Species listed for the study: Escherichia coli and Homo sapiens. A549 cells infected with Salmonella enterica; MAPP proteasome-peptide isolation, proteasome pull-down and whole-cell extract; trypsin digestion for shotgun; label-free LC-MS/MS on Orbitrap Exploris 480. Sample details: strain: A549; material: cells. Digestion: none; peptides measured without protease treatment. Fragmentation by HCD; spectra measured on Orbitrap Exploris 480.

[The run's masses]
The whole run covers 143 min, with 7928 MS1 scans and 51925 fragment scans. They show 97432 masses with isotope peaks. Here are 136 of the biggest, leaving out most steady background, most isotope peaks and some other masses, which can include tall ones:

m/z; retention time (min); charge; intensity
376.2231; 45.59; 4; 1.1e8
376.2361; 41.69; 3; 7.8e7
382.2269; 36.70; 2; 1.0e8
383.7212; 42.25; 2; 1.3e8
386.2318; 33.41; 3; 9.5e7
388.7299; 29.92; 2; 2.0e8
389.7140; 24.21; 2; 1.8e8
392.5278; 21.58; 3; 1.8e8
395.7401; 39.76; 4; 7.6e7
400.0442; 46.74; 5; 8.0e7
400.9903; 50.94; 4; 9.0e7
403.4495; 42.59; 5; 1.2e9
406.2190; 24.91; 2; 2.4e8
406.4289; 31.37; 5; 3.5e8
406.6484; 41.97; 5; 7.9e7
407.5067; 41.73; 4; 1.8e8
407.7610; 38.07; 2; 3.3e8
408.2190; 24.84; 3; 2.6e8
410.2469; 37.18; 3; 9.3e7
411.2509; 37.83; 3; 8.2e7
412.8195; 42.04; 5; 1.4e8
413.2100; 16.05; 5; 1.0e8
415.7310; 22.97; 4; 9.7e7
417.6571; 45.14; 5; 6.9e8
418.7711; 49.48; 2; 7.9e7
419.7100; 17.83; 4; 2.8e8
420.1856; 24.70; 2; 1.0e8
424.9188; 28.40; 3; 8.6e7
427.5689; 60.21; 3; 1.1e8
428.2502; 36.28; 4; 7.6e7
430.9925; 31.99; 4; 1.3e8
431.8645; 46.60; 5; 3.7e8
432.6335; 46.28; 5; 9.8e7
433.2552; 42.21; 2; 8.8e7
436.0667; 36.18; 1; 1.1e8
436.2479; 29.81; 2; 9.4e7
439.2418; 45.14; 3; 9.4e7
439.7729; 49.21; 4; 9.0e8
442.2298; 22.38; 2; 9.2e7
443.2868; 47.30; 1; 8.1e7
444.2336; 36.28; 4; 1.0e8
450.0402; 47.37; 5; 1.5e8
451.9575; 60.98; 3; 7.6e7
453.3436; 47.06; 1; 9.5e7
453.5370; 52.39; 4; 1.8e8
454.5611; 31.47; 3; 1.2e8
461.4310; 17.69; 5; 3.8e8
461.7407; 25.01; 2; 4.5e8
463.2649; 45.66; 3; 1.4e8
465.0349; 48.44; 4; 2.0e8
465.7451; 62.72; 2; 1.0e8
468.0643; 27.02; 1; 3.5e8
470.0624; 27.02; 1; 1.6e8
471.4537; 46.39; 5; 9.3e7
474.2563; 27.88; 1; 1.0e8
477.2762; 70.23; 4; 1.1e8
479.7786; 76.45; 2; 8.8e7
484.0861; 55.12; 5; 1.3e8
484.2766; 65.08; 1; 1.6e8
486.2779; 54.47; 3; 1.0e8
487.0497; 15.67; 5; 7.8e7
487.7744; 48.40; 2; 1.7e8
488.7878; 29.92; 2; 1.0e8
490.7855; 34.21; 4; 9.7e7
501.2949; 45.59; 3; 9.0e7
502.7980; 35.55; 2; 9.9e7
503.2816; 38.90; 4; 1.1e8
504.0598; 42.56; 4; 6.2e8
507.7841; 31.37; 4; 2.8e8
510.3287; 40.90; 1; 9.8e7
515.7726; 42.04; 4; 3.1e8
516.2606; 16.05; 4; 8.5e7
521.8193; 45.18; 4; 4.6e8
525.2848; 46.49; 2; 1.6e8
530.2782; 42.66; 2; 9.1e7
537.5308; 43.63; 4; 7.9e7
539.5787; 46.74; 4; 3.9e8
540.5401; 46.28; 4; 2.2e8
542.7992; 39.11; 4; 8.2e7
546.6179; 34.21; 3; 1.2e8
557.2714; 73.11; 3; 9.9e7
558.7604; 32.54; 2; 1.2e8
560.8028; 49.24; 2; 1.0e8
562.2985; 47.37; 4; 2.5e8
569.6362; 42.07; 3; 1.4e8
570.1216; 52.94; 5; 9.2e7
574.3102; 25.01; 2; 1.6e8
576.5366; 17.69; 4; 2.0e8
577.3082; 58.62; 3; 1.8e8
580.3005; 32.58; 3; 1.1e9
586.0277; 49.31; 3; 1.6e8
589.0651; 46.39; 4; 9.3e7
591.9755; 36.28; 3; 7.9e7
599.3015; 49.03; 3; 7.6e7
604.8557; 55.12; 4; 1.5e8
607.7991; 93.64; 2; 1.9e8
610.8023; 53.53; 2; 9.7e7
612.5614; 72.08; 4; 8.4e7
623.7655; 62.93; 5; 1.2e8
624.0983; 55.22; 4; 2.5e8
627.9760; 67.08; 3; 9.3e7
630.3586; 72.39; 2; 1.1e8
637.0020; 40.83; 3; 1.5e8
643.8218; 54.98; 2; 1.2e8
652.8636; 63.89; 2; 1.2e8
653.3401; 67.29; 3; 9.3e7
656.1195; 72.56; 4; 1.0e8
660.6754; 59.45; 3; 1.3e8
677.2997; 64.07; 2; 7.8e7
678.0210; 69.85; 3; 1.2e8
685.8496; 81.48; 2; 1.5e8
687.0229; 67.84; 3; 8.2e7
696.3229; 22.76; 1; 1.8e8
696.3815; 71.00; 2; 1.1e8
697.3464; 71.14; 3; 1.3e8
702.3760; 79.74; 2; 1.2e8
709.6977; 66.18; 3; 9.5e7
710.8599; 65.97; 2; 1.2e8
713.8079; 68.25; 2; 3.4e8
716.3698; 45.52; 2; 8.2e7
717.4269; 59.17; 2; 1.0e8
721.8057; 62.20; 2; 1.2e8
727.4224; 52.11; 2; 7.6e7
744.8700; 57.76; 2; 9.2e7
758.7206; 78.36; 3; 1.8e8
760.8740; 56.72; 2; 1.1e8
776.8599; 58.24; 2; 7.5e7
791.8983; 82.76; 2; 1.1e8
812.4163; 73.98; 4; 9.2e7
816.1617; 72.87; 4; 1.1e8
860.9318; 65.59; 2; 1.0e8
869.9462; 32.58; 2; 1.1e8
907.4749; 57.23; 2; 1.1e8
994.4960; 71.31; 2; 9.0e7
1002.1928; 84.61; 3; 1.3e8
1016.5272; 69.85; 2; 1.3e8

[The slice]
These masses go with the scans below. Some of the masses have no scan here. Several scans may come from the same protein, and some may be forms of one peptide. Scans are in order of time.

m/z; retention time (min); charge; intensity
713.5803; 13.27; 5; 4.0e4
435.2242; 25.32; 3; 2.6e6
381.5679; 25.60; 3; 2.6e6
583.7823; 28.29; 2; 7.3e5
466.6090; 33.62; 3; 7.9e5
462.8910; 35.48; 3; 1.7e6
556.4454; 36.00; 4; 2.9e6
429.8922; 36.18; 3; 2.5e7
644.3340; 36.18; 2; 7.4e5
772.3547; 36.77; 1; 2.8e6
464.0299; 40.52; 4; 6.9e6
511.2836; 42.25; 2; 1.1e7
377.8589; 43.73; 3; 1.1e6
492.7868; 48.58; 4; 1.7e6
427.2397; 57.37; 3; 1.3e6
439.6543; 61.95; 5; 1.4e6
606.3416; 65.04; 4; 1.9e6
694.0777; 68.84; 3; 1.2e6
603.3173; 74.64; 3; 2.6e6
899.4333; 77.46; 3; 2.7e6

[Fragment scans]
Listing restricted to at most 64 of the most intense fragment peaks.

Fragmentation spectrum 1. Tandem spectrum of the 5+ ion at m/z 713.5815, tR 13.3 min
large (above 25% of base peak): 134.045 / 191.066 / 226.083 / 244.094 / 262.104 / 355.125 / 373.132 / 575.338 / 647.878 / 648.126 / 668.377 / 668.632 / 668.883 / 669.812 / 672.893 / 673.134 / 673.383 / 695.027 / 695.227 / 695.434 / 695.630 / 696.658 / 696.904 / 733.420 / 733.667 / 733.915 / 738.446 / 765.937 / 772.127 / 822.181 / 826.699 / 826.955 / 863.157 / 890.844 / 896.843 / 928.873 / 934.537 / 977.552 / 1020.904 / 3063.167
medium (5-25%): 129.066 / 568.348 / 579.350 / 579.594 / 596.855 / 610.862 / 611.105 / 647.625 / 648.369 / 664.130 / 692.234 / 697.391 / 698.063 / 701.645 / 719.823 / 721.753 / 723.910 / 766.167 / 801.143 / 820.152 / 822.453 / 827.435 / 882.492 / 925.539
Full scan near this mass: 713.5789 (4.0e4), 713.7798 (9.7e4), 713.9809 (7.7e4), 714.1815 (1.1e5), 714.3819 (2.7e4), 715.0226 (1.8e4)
Peak assignments: nothing assigned
Possible identities: none found

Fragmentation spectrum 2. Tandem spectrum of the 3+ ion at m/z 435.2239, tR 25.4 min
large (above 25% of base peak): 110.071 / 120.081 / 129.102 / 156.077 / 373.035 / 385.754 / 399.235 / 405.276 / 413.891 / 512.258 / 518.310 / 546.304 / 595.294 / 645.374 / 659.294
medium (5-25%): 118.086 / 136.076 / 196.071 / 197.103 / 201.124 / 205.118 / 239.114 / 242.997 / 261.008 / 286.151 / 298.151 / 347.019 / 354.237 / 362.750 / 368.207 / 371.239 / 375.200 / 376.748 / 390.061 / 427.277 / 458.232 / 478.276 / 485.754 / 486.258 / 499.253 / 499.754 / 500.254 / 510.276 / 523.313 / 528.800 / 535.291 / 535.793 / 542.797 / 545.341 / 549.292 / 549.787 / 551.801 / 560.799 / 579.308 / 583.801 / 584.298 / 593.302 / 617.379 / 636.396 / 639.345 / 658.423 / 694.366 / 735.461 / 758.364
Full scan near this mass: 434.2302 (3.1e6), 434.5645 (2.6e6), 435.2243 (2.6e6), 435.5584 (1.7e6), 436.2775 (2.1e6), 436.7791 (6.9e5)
Peak assignments:
| m/z | ion |
|---|---|
| 110.07 | Imm-H |
| 120.08 | Imm-F |
| 156.08 | y_1 |
| 286.15 | b_2 |
| 371.24 | a_3 |
| 399.24 | b_3 |
| 413.89 | precursor-64^3+ |
| 510.28 | b_8^2+ |
| 512.26 | y_4 |
| 518.31 | a_4 |
| 546.30 | b_4 |
| 595.29 | y_5-64 |
| 617.38 | a_5 |
| 645.37 | b_5 |
| 659.29 | y_5 |
| 694.37 | y_6-64 |
| 758.36 | y_6 |
Possible identities:
- RELFVM(ox)AREH (99%)
From: 26S proteasome regulatory subunit 8 (PSMC5, P62195)

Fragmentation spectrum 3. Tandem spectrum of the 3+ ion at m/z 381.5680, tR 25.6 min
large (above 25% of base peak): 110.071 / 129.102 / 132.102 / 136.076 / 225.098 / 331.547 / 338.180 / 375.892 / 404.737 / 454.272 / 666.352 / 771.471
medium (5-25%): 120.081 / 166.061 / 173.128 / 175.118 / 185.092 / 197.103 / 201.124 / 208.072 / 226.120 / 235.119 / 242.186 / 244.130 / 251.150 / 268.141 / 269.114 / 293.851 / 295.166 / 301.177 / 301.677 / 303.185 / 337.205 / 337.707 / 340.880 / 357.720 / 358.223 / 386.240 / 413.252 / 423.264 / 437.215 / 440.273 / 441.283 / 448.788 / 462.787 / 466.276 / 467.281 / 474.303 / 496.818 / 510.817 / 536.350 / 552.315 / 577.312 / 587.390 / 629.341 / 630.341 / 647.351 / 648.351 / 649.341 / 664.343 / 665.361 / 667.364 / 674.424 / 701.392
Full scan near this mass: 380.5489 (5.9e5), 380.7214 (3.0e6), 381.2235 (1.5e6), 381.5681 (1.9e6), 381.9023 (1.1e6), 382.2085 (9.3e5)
Peak assignments:
| m/z | ion |
|---|---|
| 201.12 | y_2-18 |
| 226.12 | b_2-18 |
| 244.13 | b_2 |
| 375.89 | precursor-17^3+ |
| 386.24 | y_7^2+ |
| 404.74 | b_7-17^2+ |
| 413.25 | b_7^2+ |
| 441.28 | y_8-18^2+ |
| 454.27 | b_8-17^2+ |
| 462.79 | b_8^2+ |
| 474.30 | y_4 |
| 510.82 | b_9-17^2+ |
| 587.39 | y_5 |
| 674.42 | y_6 |
| 771.47 | y_7 |
Possible identities:
- KDKPSLRVIS (99%)
From: Ribonuclease inhibitor (RNH1, P13489)

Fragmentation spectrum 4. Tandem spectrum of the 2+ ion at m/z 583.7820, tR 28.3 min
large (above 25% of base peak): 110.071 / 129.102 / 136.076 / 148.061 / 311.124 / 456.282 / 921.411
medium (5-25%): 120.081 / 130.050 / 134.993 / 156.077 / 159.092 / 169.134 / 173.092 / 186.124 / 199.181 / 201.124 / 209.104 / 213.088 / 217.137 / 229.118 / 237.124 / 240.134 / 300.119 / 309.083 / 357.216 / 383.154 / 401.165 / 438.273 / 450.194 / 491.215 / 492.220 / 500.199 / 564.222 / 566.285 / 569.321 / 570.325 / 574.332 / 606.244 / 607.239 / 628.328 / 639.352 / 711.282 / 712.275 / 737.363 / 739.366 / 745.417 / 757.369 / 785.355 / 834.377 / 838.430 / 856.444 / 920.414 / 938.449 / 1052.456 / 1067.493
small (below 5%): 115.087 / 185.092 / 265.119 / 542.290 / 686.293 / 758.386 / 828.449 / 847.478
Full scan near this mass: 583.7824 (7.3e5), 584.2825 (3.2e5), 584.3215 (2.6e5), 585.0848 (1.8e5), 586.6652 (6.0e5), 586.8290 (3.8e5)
Peak assignments:
| m/z | ion |
|---|---|
| 130.05 | y_1-18 |
| 136.08 | Imm-Y |
| 148.06 | y_1 |
| 185.09 | int(PD-28) |
| 201.12 | a_2 |
| 213.09 | int(PD) |
| 229.12 | b_2 |
| 237.12 | int(TY-28) |
| 265.12 | int(TY) |
| 300.12 | int(PDS) |
| 311.12 | y_2 |
| 357.22 | b_3 |
| 401.17 | int(PDST) |
| 438.27 | b_4-18 |
| 456.28 | b_4 |
| 711.28 | y_6 |
| 828.45 | a_8 |
| 838.43 | b_8-18 |
| 856.44 | b_8 |
| 938.45 | y_8 |
| 1067.49 | y_9 |
Possible identities:
- VEKVPDSTYE (99%)
From: 26S proteasome regulatory subunit 8 (PSMC5, P62195)

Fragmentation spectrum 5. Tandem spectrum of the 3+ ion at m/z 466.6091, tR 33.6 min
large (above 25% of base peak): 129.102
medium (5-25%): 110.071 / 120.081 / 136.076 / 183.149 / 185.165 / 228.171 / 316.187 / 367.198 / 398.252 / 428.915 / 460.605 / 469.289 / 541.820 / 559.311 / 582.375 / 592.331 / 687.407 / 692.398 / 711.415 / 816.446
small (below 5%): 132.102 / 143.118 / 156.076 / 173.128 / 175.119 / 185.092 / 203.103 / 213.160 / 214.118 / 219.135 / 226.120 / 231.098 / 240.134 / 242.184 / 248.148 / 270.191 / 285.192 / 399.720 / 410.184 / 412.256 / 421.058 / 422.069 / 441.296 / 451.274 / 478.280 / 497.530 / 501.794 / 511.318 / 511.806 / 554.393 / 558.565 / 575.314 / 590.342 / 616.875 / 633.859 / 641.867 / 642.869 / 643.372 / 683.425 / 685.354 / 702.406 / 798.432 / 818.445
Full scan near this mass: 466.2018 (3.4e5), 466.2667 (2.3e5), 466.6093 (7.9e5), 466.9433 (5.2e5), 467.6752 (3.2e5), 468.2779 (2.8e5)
Peak assignments:
| m/z | ion |
|---|---|
| 132.10 | y_1 |
| 219.14 | y_2 |
| 270.19 | b_2 |
| 316.19 | y_3 |
| 398.25 | b_3 |
| 399.72 | y_7-18^2+ |
| 441.30 | a_4 |
| 451.27 | b_4-18 |
| 460.61 | precursor-18^3+ |
| 469.29 | b_4 |
| 541.82 | b_9^2+ |
| 559.31 | y_5 |
| 582.38 | b_5 |
| 590.34 | b_10^2+ |
| 633.86 | b_11^2+ |
| 683.43 | a_6 |
| 687.41 | y_6 |
| 711.42 | b_6 |
| 798.43 | y_7-18 |
| 816.45 | y_7 |
Possible identities:
- RLQALEKDKPSL (99%)
From: Ribonuclease inhibitor (RNH1, P13489)

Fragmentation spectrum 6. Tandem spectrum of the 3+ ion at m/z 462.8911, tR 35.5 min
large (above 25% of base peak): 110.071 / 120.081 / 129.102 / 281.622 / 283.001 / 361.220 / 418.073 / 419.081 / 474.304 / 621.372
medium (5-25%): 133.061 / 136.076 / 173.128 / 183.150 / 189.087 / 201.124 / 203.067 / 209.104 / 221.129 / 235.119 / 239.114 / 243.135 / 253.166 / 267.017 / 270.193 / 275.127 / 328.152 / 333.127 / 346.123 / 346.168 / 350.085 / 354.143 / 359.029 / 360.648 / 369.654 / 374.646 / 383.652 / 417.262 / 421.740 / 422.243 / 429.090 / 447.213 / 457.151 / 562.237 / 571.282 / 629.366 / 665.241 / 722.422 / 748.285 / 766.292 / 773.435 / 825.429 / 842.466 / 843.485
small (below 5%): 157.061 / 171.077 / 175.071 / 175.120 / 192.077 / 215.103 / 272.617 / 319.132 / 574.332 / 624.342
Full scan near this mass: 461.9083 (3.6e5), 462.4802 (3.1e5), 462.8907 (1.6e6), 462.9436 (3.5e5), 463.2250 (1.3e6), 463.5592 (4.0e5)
Peak assignments:
| m/z | ion |
|---|---|
| 110.07 | Imm-H |
| 120.08 | Imm-F |
| 209.10 | b_2 |
| 215.10 | b_4-18^2+ |
| 239.11 | int(HT) |
| 270.19 | int(IR) |
| 272.62 | b_5-18^2+ |
| 275.13 | int(HH) |
| 281.62 | b_5^2+ |
| 328.15 | b_3-18 |
| 333.13 | b_6^2+ |
| 354.14 | int(HTD) |
| 361.22 | y_3 |
| 374.65 | b_7-18^2+ |
| 383.65 | b_7^2+ |
| 417.26 | int(FIR) |
| 447.21 | b_4 |
| 457.15 | int(HTDC) |
| 474.30 | y_4 |
| 562.24 | b_5 |
| 621.37 | y_5 |
| 665.24 | b_6 |
| 722.42 | y_6 |
| 748.29 | b_7-18 |
| 766.29 | b_7 |
| 825.43 | y_7 |
Possible identities:
- AHHTDCTFIRVS (99%)
From: 26S proteasome regulatory subunit 8 (PSMC5, P62195)

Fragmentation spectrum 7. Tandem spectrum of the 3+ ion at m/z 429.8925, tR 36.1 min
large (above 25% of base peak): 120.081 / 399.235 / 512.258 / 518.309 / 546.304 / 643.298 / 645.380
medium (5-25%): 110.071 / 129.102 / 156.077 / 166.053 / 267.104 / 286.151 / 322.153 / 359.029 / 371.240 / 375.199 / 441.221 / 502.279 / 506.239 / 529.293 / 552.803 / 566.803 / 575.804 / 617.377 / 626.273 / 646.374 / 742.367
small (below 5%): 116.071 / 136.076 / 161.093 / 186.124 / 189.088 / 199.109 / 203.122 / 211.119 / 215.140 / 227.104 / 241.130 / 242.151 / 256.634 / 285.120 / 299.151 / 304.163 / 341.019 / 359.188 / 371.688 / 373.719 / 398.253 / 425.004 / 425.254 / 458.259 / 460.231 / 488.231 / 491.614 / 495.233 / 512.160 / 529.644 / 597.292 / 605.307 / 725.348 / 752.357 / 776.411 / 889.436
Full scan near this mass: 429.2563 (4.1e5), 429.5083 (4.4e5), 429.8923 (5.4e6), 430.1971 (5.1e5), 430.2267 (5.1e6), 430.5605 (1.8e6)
Relative to scan 2, this peptide measures about 15.99 Da lighter. Shared peaks include that scan's b_2, b_3, b_4, y_1 and y_4. Shifted by that mass, divided by the ion's charge: scan 2's b_8^2+ to 502.28, y_5 to 643.30, y_6 to 742.37.
Peak assignments:
| m/z | ion |
|---|---|
| 110.07 | Imm-H |
| 120.08 | Imm-F |
| 156.08 | y_1 |
| 256.63 | y_4^2+ |
| 285.12 | y_2 |
| 286.15 | b_2 |
| 322.15 | y_5^2+ |
| 359.19 | int(MAR) |
| 371.24 | a_3 |
| 371.69 | y_6^2+ |
| 399.24 | b_3 |
| 441.22 | y_3 |
| 488.23 | int(MARE) |
| 495.23 | y_4-17 |
| 502.28 | b_8^2+ |
| 512.26 | y_4 |
| 518.31 | a_4 |
| 546.30 | b_4 |
| 566.80 | b_9^2+ |
| 626.27 | y_5-17 |
| 643.30 | y_5 |
| 742.37 | y_6 |
| 776.41 | b_6 |
| 889.44 | y_7 |
Possible identities:
- RELFVMAREH (99%)
From: 26S proteasome regulatory subunit 8 (PSMC5, P62195)

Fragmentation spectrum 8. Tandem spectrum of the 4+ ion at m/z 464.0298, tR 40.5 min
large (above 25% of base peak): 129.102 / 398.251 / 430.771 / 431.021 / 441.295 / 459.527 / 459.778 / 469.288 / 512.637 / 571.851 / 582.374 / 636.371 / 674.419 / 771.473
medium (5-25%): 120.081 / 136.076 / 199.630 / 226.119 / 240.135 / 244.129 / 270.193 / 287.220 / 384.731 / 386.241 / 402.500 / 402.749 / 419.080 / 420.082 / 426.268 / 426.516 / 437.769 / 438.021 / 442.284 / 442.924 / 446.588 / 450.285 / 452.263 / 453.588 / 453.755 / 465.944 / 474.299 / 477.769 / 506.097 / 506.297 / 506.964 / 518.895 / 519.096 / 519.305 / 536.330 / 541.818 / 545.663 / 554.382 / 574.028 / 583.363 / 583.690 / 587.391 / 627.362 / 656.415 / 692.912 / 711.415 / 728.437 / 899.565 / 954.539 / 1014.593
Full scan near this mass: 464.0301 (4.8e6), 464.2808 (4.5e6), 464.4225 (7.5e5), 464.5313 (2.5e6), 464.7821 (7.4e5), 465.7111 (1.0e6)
Against scan 5, this peptide measures about 455.28 Da heavier. The peaks in common include scan 5's b_2, b_3, b_4, b_5, b_6 and b_9^2+. Shifted by that mass: scan 5's y_1 to 587.39 (y_5 here), y_2 to 674.42 (y_6 here), y_3 to 771.47 (y_7 here), y_5 to 1014.59 (y_9 here).
Peak assignments:
| m/z | ion |
|---|---|
| 199.63 | b_3^2+ |
| 244.13 | int(KD) |
| 270.19 | b_2 |
| 386.24 | y_7^2+ |
| 398.25 | b_3 |
| 441.30 | a_4 |
| 450.29 | y_8^2+ |
| 452.26 | b_4-17 |
| 459.53 | precursor-18^4+ |
| 459.78 | precursor-17^4+ |
| 469.29 | b_4 |
| 474.30 | y_4 |
| 477.77 | b_8^2+ |
| 512.64 | b_13^3+ |
| 541.82 | b_9^2+ |
| 545.66 | b_14^3+ |
| 554.38 | a_5 |
| 571.85 | y_10^2+ |
| 582.37 | b_5 |
| 583.36 | b_15^3+ |
| 587.39 | y_5 |
| 627.36 | y_11-18^2+ |
| 636.37 | y_11^2+ |
| 656.42 | y_6-18 |
| 674.42 | y_6 |
| 692.91 | y_12^2+ |
| 711.42 | b_6 |
| 728.44 | y_13^2+ |
| 771.47 | y_7 |
| 899.57 | y_8 |
| 954.54 | b_8 |
| 1014.59 | y_9 |
Possible identities:
- RLQALEKDKPSLRVIS (99%)
From: Ribonuclease inhibitor (RNH1, P13489)

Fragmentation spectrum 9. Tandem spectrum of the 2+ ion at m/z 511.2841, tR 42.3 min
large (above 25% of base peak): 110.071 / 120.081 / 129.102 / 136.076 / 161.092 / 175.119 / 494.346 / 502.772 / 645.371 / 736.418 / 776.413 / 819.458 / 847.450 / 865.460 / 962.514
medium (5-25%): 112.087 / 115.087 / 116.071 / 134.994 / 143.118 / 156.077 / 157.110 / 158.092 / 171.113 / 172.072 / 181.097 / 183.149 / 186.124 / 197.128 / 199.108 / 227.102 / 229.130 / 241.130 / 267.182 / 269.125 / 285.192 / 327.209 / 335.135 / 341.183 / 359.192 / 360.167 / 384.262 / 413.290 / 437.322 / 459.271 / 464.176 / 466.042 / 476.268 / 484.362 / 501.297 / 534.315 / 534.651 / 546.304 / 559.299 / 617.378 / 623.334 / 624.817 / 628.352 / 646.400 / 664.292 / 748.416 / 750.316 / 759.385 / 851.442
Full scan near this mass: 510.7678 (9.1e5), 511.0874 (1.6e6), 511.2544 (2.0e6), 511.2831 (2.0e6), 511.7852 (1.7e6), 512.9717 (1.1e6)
Against scan 7, the neutral mass is about 266.10 Da lighter. The peaks in common include scan 7's b_4 and b_6. Moved by the same mass: that scan's y_3 to 175.12 (y_1 here), y_6 to 476.27 (y_4 here), y_7 to 623.33 (y_5 here).
Peak assignments:
| m/z | ion |
|---|---|
| 112.09 | Imm-R-17 |
| 120.08 | Imm-F |
| 157.11 | y_1-18 |
| 158.09 | y_1-17 |
| 175.12 | y_1 |
| 229.13 | y_2-17 |
| 269.13 | b_2-17 |
| 360.17 | y_3-17 |
| 476.27 | y_4 |
| 502.77 | precursor-17^2+ |
| 546.30 | b_4 |
| 617.38 | a_5 |
| 623.33 | y_5 |
| 628.35 | b_5-17 |
| 645.37 | b_5 |
| 736.42 | y_6 |
| 748.42 | a_6 |
| 759.39 | b_6-17 |
| 776.41 | b_6 |
| 819.46 | a_7 |
| 847.45 | b_7 |
| 865.46 | y_7 |
Possible identities:
- RELFVMAR (99%)
From: 26S proteasome regulatory subunit 8 (PSMC5, P62195)

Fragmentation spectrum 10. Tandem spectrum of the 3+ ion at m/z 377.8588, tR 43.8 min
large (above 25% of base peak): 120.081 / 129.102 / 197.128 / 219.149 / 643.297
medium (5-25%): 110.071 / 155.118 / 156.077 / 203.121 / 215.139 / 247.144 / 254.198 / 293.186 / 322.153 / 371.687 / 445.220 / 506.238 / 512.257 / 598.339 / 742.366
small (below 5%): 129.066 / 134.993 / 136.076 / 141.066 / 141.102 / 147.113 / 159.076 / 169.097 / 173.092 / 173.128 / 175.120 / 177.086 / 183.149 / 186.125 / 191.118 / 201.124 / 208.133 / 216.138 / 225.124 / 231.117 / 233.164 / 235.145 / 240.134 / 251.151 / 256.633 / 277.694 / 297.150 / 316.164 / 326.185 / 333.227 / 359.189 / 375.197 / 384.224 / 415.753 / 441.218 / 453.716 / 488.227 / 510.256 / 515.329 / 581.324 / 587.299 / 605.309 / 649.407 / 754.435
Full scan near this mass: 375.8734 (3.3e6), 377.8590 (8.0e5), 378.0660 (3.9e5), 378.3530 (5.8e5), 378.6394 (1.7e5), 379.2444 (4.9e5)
Against scan 7, this peptide measures about 156.10 Da lighter. Shared peaks include that scan's y_1, y_3, y_4, y_4^2+, y_5, y_5^2+, y_6 and y_6^2+.
Peak assignments:
| m/z | ion |
|---|---|
| 110.07 | Imm-H |
| 120.08 | Imm-F |
| 156.08 | y_1 |
| 203.12 | int(VM-28) |
| 215.14 | a_2 |
| 219.15 | int(FV-28) |
| 225.12 | b_2-18 |
| 231.12 | int(VM) |
| 247.14 | int(FV) |
| 256.63 | y_4^2+ |
| 297.15 | y_7^3+ |
| 322.15 | y_5^2+ |
| 359.19 | int(MAR) |
| 371.69 | y_6^2+ |
| 441.22 | y_3 |
| 445.22 | y_7^2+ |
| 488.23 | int(MARE) |
| 512.26 | y_4 |
| 643.30 | y_5 |
| 742.37 | y_6 |
Possible identities:
- ELFVMAREH (99%)
From: 26S proteasome regulatory subunit 8 (PSMC5, P62195)

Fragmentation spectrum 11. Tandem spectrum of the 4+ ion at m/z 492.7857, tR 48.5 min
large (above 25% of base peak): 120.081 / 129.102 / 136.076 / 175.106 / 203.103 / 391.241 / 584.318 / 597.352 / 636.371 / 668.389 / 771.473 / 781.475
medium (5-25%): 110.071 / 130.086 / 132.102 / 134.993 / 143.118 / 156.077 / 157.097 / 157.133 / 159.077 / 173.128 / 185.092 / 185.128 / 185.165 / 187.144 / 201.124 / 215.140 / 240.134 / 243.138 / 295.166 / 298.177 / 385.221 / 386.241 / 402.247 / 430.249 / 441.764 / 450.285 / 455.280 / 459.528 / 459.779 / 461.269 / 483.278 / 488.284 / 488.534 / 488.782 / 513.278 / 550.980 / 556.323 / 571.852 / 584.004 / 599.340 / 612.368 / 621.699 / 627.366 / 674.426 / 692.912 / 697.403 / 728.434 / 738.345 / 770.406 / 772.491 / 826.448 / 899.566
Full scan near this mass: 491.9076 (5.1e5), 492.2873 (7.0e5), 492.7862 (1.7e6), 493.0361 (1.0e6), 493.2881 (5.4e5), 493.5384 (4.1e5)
Compared with scan 8, this peptide measures about 115.02 Da heavier. The peaks in common include that scan's y_7, y_7^2+, y_8, y_8^2+, y_10^2+, y_11^2+, y_12^2+ and y_13^2+. Shifted by that mass: scan 8's b_2 to 385.22 (b_3 here), b_3 to 513.28 (b_4 here), b_4 to 584.32 (b_5 here), b_5 to 697.40 (b_6 here), b_6 to 826.45 (b_7 here).
Peak assignments:
| m/z | ion |
|---|---|
| 201.12 | y_2-18 |
| 298.18 | int(PSL) |
| 385.22 | b_3 |
| 386.24 | y_7^2+ |
| 450.29 | y_8^2+ |
| 488.28 | precursor-18^4+ |
| 488.53 | precursor-17^4+ |
| 488.78 | precursor-17^4+ isotope |
| 513.28 | b_4 |
| 550.98 | b_14^3+ |
| 556.32 | a_5 |
| 571.85 | y_10^2+ |
| 584.00 | b_15^3+ |
| 584.32 | b_5 |
| 599.34 | b_10^2+ |
| 621.70 | b_16^3+ |
| 627.37 | y_11-18^2+ |
| 636.37 | y_11^2+ |
| 674.43 | y_6 |
| 692.91 | y_12^2+ |
| 697.40 | b_6 |
| 728.43 | y_13^2+ |
| 771.47 | y_7 |
| 826.45 | b_7 |
| 899.57 | y_8 |
Possible identities:
- DRLQALEKDKPSLRVIS (99%)
From: Ribonuclease inhibitor (RNH1, P13489)

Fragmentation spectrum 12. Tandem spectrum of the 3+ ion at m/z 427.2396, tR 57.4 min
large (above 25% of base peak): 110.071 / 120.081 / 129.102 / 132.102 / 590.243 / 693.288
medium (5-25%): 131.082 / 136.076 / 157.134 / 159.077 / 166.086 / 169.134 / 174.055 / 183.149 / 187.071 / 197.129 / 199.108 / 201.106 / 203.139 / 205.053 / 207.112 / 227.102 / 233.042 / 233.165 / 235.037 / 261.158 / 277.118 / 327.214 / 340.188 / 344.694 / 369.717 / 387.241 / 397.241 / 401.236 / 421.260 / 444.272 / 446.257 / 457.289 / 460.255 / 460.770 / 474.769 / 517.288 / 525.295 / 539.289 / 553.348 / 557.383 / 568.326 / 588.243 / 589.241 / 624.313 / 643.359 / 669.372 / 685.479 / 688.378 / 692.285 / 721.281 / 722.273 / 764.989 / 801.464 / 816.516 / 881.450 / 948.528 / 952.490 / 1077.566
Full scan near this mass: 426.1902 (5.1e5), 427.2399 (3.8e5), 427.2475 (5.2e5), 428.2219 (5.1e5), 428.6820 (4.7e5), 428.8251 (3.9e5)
Peak assignments:
| m/z | ion |
|---|---|
| 110.07 | Imm-H |
| 120.08 | Imm-F |
| 132.10 | y_1 |
| 169.13 | a_2 |
| 197.13 | b_2 |
| 203.14 | y_2 |
| 340.19 | int(PEL) |
| 344.69 | b_6^2+ |
| 401.24 | b_7^2+ |
| 444.27 | b_4-18 |
| 474.77 | b_8^2+ |
| 539.29 | b_9^2+ |
| 688.38 | b_6 |
| 801.46 | b_7 |
| 948.53 | b_8 |
| 1077.57 | b_9 |
Possible identities:
- PVKHPELFEAL (99%)
From: 26S proteasome regulatory subunit 8 (PSMC5, P62195)

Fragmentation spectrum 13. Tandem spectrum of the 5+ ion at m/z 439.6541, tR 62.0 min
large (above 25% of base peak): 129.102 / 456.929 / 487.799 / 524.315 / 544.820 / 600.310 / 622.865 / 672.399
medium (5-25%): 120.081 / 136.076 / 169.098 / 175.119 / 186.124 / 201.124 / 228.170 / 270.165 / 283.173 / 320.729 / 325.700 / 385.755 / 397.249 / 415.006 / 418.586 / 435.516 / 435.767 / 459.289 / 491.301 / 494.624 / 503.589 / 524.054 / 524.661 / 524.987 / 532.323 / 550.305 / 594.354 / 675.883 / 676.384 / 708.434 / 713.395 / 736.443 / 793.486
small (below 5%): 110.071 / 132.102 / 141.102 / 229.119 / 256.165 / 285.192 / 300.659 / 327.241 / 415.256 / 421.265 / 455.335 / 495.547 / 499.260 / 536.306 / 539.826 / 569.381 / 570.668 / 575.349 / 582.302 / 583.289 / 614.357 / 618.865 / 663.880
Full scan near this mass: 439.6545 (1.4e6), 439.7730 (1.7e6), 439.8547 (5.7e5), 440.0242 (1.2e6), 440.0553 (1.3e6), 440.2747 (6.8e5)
Peak assignments:
| m/z | ion |
|---|---|
| 175.12 | y_1 |
| 300.66 | b_5^2+ |
| 418.59 | y_11^3+ |
| 456.93 | y_12^3+ |
| 494.62 | b_13^3+ |
| 499.26 | int(NRID) |
| 532.32 | y_14^3+ |
| 539.83 | y_9-17^2+ |
| 575.35 | y_10-17^2+ |
| 582.30 | b_5-18 |
| 583.29 | b_5-17 |
| 600.31 | b_5 |
| 618.87 | y_11-17^2+ |
| 675.88 | y_12-18^2+ |
| 676.38 | y_12-18^2+ isotope |
| 713.40 | b_6 |
Possible identities:
- TNRIDILDSALLRPGRIDR (75%)
- anything else (25%)
From: 26S proteasome regulatory subunit 8 (PSMC5, P62195), if the peptide is right

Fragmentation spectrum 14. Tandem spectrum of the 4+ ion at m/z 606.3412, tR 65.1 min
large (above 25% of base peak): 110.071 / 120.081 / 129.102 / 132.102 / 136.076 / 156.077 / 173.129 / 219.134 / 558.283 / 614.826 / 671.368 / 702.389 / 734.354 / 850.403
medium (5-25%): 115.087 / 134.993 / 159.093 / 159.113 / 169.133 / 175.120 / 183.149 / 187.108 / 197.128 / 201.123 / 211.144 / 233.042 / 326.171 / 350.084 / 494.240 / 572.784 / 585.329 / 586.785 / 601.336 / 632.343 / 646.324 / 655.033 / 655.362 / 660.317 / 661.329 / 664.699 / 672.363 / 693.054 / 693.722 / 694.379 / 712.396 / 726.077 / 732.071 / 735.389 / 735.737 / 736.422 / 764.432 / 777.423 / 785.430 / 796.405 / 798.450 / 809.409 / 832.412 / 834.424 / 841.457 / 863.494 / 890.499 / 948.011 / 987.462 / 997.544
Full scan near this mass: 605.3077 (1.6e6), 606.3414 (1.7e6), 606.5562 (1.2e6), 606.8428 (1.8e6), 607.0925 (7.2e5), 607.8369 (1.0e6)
Peak assignments:
| m/z | ion |
|---|---|
| 110.07 | Imm-H |
| 132.10 | y_1 |
| 136.08 | Imm-Y |
| 159.11 | int(VS-28) |
| 183.15 | int(LP-28) |
| 187.11 | int(VS) |
| 201.12 | y_2-18 |
| 211.14 | int(LP) |
| 219.13 | y_2 |
| 326.17 | int(DPL) |
| 494.24 | b_8^2+ |
| 558.28 | b_9^2+ |
| 614.83 | b_10^2+ |
| 632.34 | b_16^3+ |
| 664.70 | b_17^3+ |
| 671.37 | b_11^2+ |
| 702.39 | b_18^3+ |
| 850.40 | b_7 |
| 890.50 | b_15^2+ |
| 948.01 | b_16^2+ |
| 987.46 | b_8 |
Possible identities:
- RNDSYTLHKILPNKVDPLVSL (99%)
From: 26S proteasome regulatory subunit 8 (PSMC5, P62195)

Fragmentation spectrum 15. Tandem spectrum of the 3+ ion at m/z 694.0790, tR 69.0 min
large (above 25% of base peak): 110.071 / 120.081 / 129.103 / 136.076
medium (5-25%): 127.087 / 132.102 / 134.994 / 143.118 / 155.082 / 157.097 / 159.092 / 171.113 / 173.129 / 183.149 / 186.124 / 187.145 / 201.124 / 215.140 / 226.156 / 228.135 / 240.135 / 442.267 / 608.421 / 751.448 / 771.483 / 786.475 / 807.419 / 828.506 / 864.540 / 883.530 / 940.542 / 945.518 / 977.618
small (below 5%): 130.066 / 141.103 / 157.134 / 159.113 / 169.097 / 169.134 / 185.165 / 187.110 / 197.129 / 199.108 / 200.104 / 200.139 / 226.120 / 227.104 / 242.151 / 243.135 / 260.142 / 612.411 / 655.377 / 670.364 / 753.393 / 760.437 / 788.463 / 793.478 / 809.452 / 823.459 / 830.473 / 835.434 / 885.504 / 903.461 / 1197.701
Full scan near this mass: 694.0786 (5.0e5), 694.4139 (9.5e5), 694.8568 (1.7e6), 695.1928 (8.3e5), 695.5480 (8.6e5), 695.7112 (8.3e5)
Peak assignments:
| m/z | ion |
|---|---|
| 132.10 | y_1 |
| 136.08 | Imm-Y |
| 143.12 | a_2 |
| 171.11 | b_2 |
| 242.15 | b_3 |
| 442.27 | y_9^2+ |
| 751.45 | b_8 |
| 786.48 | y_8 |
| 864.54 | b_9 |
| 883.53 | y_9 |
| 940.54 | y_10 |
| 977.62 | b_10 |
| 1197.70 | b_12 |
Possible identities:
- GIAQPKGVLLYGPPGTGKTLL (90%)
From: 26S proteasome regulatory subunit 8 (PSMC5, P62195)

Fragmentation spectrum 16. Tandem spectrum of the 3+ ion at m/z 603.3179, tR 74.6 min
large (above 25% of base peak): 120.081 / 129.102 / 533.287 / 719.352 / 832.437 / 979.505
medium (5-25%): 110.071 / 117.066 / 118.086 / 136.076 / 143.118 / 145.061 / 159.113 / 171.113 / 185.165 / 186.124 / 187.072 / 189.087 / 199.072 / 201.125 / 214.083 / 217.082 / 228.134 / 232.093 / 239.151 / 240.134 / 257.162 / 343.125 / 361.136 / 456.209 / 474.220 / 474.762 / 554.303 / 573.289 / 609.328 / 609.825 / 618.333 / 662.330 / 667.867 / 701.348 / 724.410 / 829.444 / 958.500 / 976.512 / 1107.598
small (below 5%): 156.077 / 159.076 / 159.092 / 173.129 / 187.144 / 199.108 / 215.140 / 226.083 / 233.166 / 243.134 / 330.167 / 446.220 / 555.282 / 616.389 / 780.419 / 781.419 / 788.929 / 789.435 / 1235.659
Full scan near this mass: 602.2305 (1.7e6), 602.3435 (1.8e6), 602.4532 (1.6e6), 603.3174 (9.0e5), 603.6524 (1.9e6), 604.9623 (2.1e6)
Peak assignments:
| m/z | ion |
|---|---|
| 117.07 | a_2 |
| 118.09 | y_1 |
| 120.08 | Imm-F |
| 143.12 | int(IG-28) |
| 145.06 | b_2 |
| 159.08 | int(GE-28) |
| 171.11 | int(IG) |
| 187.07 | int(GE) |
| 189.09 | int(SE-28) |
| 199.07 | int(SE-18) |
| 214.08 | b_3-18 |
| 215.14 | int(EL-28) |
| 217.08 | int(SE) |
| 228.13 | int(VQ) |
| 232.09 | b_3 |
| 243.13 | int(EL) |
| 257.16 | int(QK) |
| 330.17 | int(SEL) |
| 343.13 | b_4-18 |
| 361.14 | b_4 |
| 456.21 | b_5-18 |
| 474.22 | b_5 |
| 533.29 | y_5 |
| 554.30 | y_10^2+ |
| 555.28 | b_6-18 |
| 573.29 | b_6 |
| 609.33 | y_11-18^2+ |
| 609.83 | y_11-17^2+ |
| 618.33 | y_11^2+ |
| 662.33 | y_6 |
| 667.87 | y_12^2+ |
| 701.35 | b_7 |
| 719.35 | y_7 |
| 724.41 | y_13^2+ |
| 780.42 | b_15^2+ |
| 788.93 | y_14^2+ |
| 789.44 | y_14^2+ isotope |
| 829.44 | b_8 |
| 832.44 | y_8 |
| 958.50 | b_9-18 |
| 976.51 | b_9 |
| 979.51 | y_9 |
| 1107.60 | y_10 |
| 1235.66 | y_11 |
Possible identities:
- SGSELVQKFIGEGARMV (99%)
From: 26S proteasome regulatory subunit 8 (PSMC5, P62195)

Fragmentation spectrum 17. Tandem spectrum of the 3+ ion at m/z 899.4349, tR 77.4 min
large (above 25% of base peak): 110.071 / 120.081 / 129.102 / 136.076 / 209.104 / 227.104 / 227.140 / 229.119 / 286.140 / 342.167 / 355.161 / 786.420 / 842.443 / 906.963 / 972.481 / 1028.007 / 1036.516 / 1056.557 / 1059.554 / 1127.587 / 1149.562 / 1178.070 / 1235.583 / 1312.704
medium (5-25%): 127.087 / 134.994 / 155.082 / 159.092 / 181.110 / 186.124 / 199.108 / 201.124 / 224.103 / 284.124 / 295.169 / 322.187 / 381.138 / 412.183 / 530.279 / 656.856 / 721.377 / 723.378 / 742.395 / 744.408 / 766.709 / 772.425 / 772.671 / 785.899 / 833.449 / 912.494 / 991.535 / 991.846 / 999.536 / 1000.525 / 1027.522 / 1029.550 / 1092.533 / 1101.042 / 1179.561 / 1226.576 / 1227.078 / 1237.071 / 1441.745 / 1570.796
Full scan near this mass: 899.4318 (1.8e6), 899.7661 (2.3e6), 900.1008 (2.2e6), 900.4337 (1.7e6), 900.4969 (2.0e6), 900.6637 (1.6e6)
Peak assignments:
| m/z | ion |
|---|---|
| 127.09 | int(GP-28) |
| 136.08 | Imm-Y |
| 155.08 | int(GP) |
| 186.12 | int(GK) |
| 199.11 | int(PE-28) |
| 201.12 | int(LD-28) |
| 227.10 | int(PE) |
| 227.14 | b_2 |
| 229.12 | int(LD) |
| 284.12 | int(GPE) |
| 286.14 | int(LDG) |
| 295.17 | y_2 |
| 342.17 | b_3 |
| 355.16 | int(PEQ) |
| 412.18 | int(GPEQ) |
| 656.86 | y_12^2+ |
| 721.38 | y_13^2+ |
| 742.40 | y_5 |
| 785.90 | y_14^2+ |
| 842.44 | y_15^2+ |
| 906.96 | y_16^2+ |
| 912.49 | y_7 |
| 972.48 | y_17^2+ |
| 999.54 | y_8 |
| 1028.01 | y_18-17^2+ |
| 1036.52 | y_18^2+ |
| 1056.56 | y_9 |
| 1092.53 | y_19-17^2+ |
| 1101.04 | y_19^2+ |
| 1127.59 | y_10 |
| 1149.56 | y_20^2+ |
| 1178.07 | y_21^2+ |
| 1226.58 | y_22-18^2+ |
| 1227.08 | y_22-17^2+ |
| 1235.58 | y_22^2+ |
| 1312.70 | y_12 |
| 1441.75 | y_13 |
| 1570.80 | y_14 |
Possible identities:
- (ac)-ALDGPEQMELEEGKAGSGLRQYYL (99%)
From: 26S proteasome regulatory subunit 8 (PSMC5, P62195)

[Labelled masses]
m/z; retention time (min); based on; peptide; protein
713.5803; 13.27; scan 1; unknown; -
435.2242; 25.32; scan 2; RELFVM(ox)AREH; PSMC5
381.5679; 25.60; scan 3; KDKPSLRVIS; RNH1
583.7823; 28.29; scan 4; VEKVPDSTYE; PSMC5
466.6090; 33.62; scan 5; RLQALEKDKPSL; RNH1
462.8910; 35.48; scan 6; AHHTDCTFIRVS; PSMC5
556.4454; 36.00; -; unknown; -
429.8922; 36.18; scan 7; RELFVMAREH; PSMC5
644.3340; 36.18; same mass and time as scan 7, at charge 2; RELFVMAREH; PSMC5
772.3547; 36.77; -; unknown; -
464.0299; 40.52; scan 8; RLQALEKDKPSLRVIS; RNH1
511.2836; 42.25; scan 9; RELFVMAR; PSMC5
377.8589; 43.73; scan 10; ELFVMAREH; PSMC5
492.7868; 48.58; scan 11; DRLQALEKDKPSLRVIS; RNH1
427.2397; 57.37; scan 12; PVKHPELFEAL; PSMC5
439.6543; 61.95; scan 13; TNRIDILDSALLRPGRIDR (uncertain); PSMC5, if the peptide is right
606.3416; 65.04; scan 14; RNDSYTLHKILPNKVDPLVSL; PSMC5
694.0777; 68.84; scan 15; GIAQPKGVLLYGPPGTGKTLL; PSMC5
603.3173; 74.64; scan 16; SGSELVQKFIGEGARMV; PSMC5
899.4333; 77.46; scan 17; (ac)-ALDGPEQMELEEGKAGSGLRQYYL; PSMC5

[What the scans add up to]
- Scans 2, 4, 6, 7, 9, 10, 12, 14, 15, 16 and 17: 10 peptides of 26S proteasome regulatory subunit 8 (PSMC5, P62195). These scans cover residues 2-25, 117-137, 140-149, 168-199 and 204-241 of its 406 residues. Scan 13 may belong here too.
- Scans 3, 5, 8 and 11: 4 peptides of Ribonuclease inhibitor (RNH1, P13489). These scans cover residues 445-461 of its 461 residues.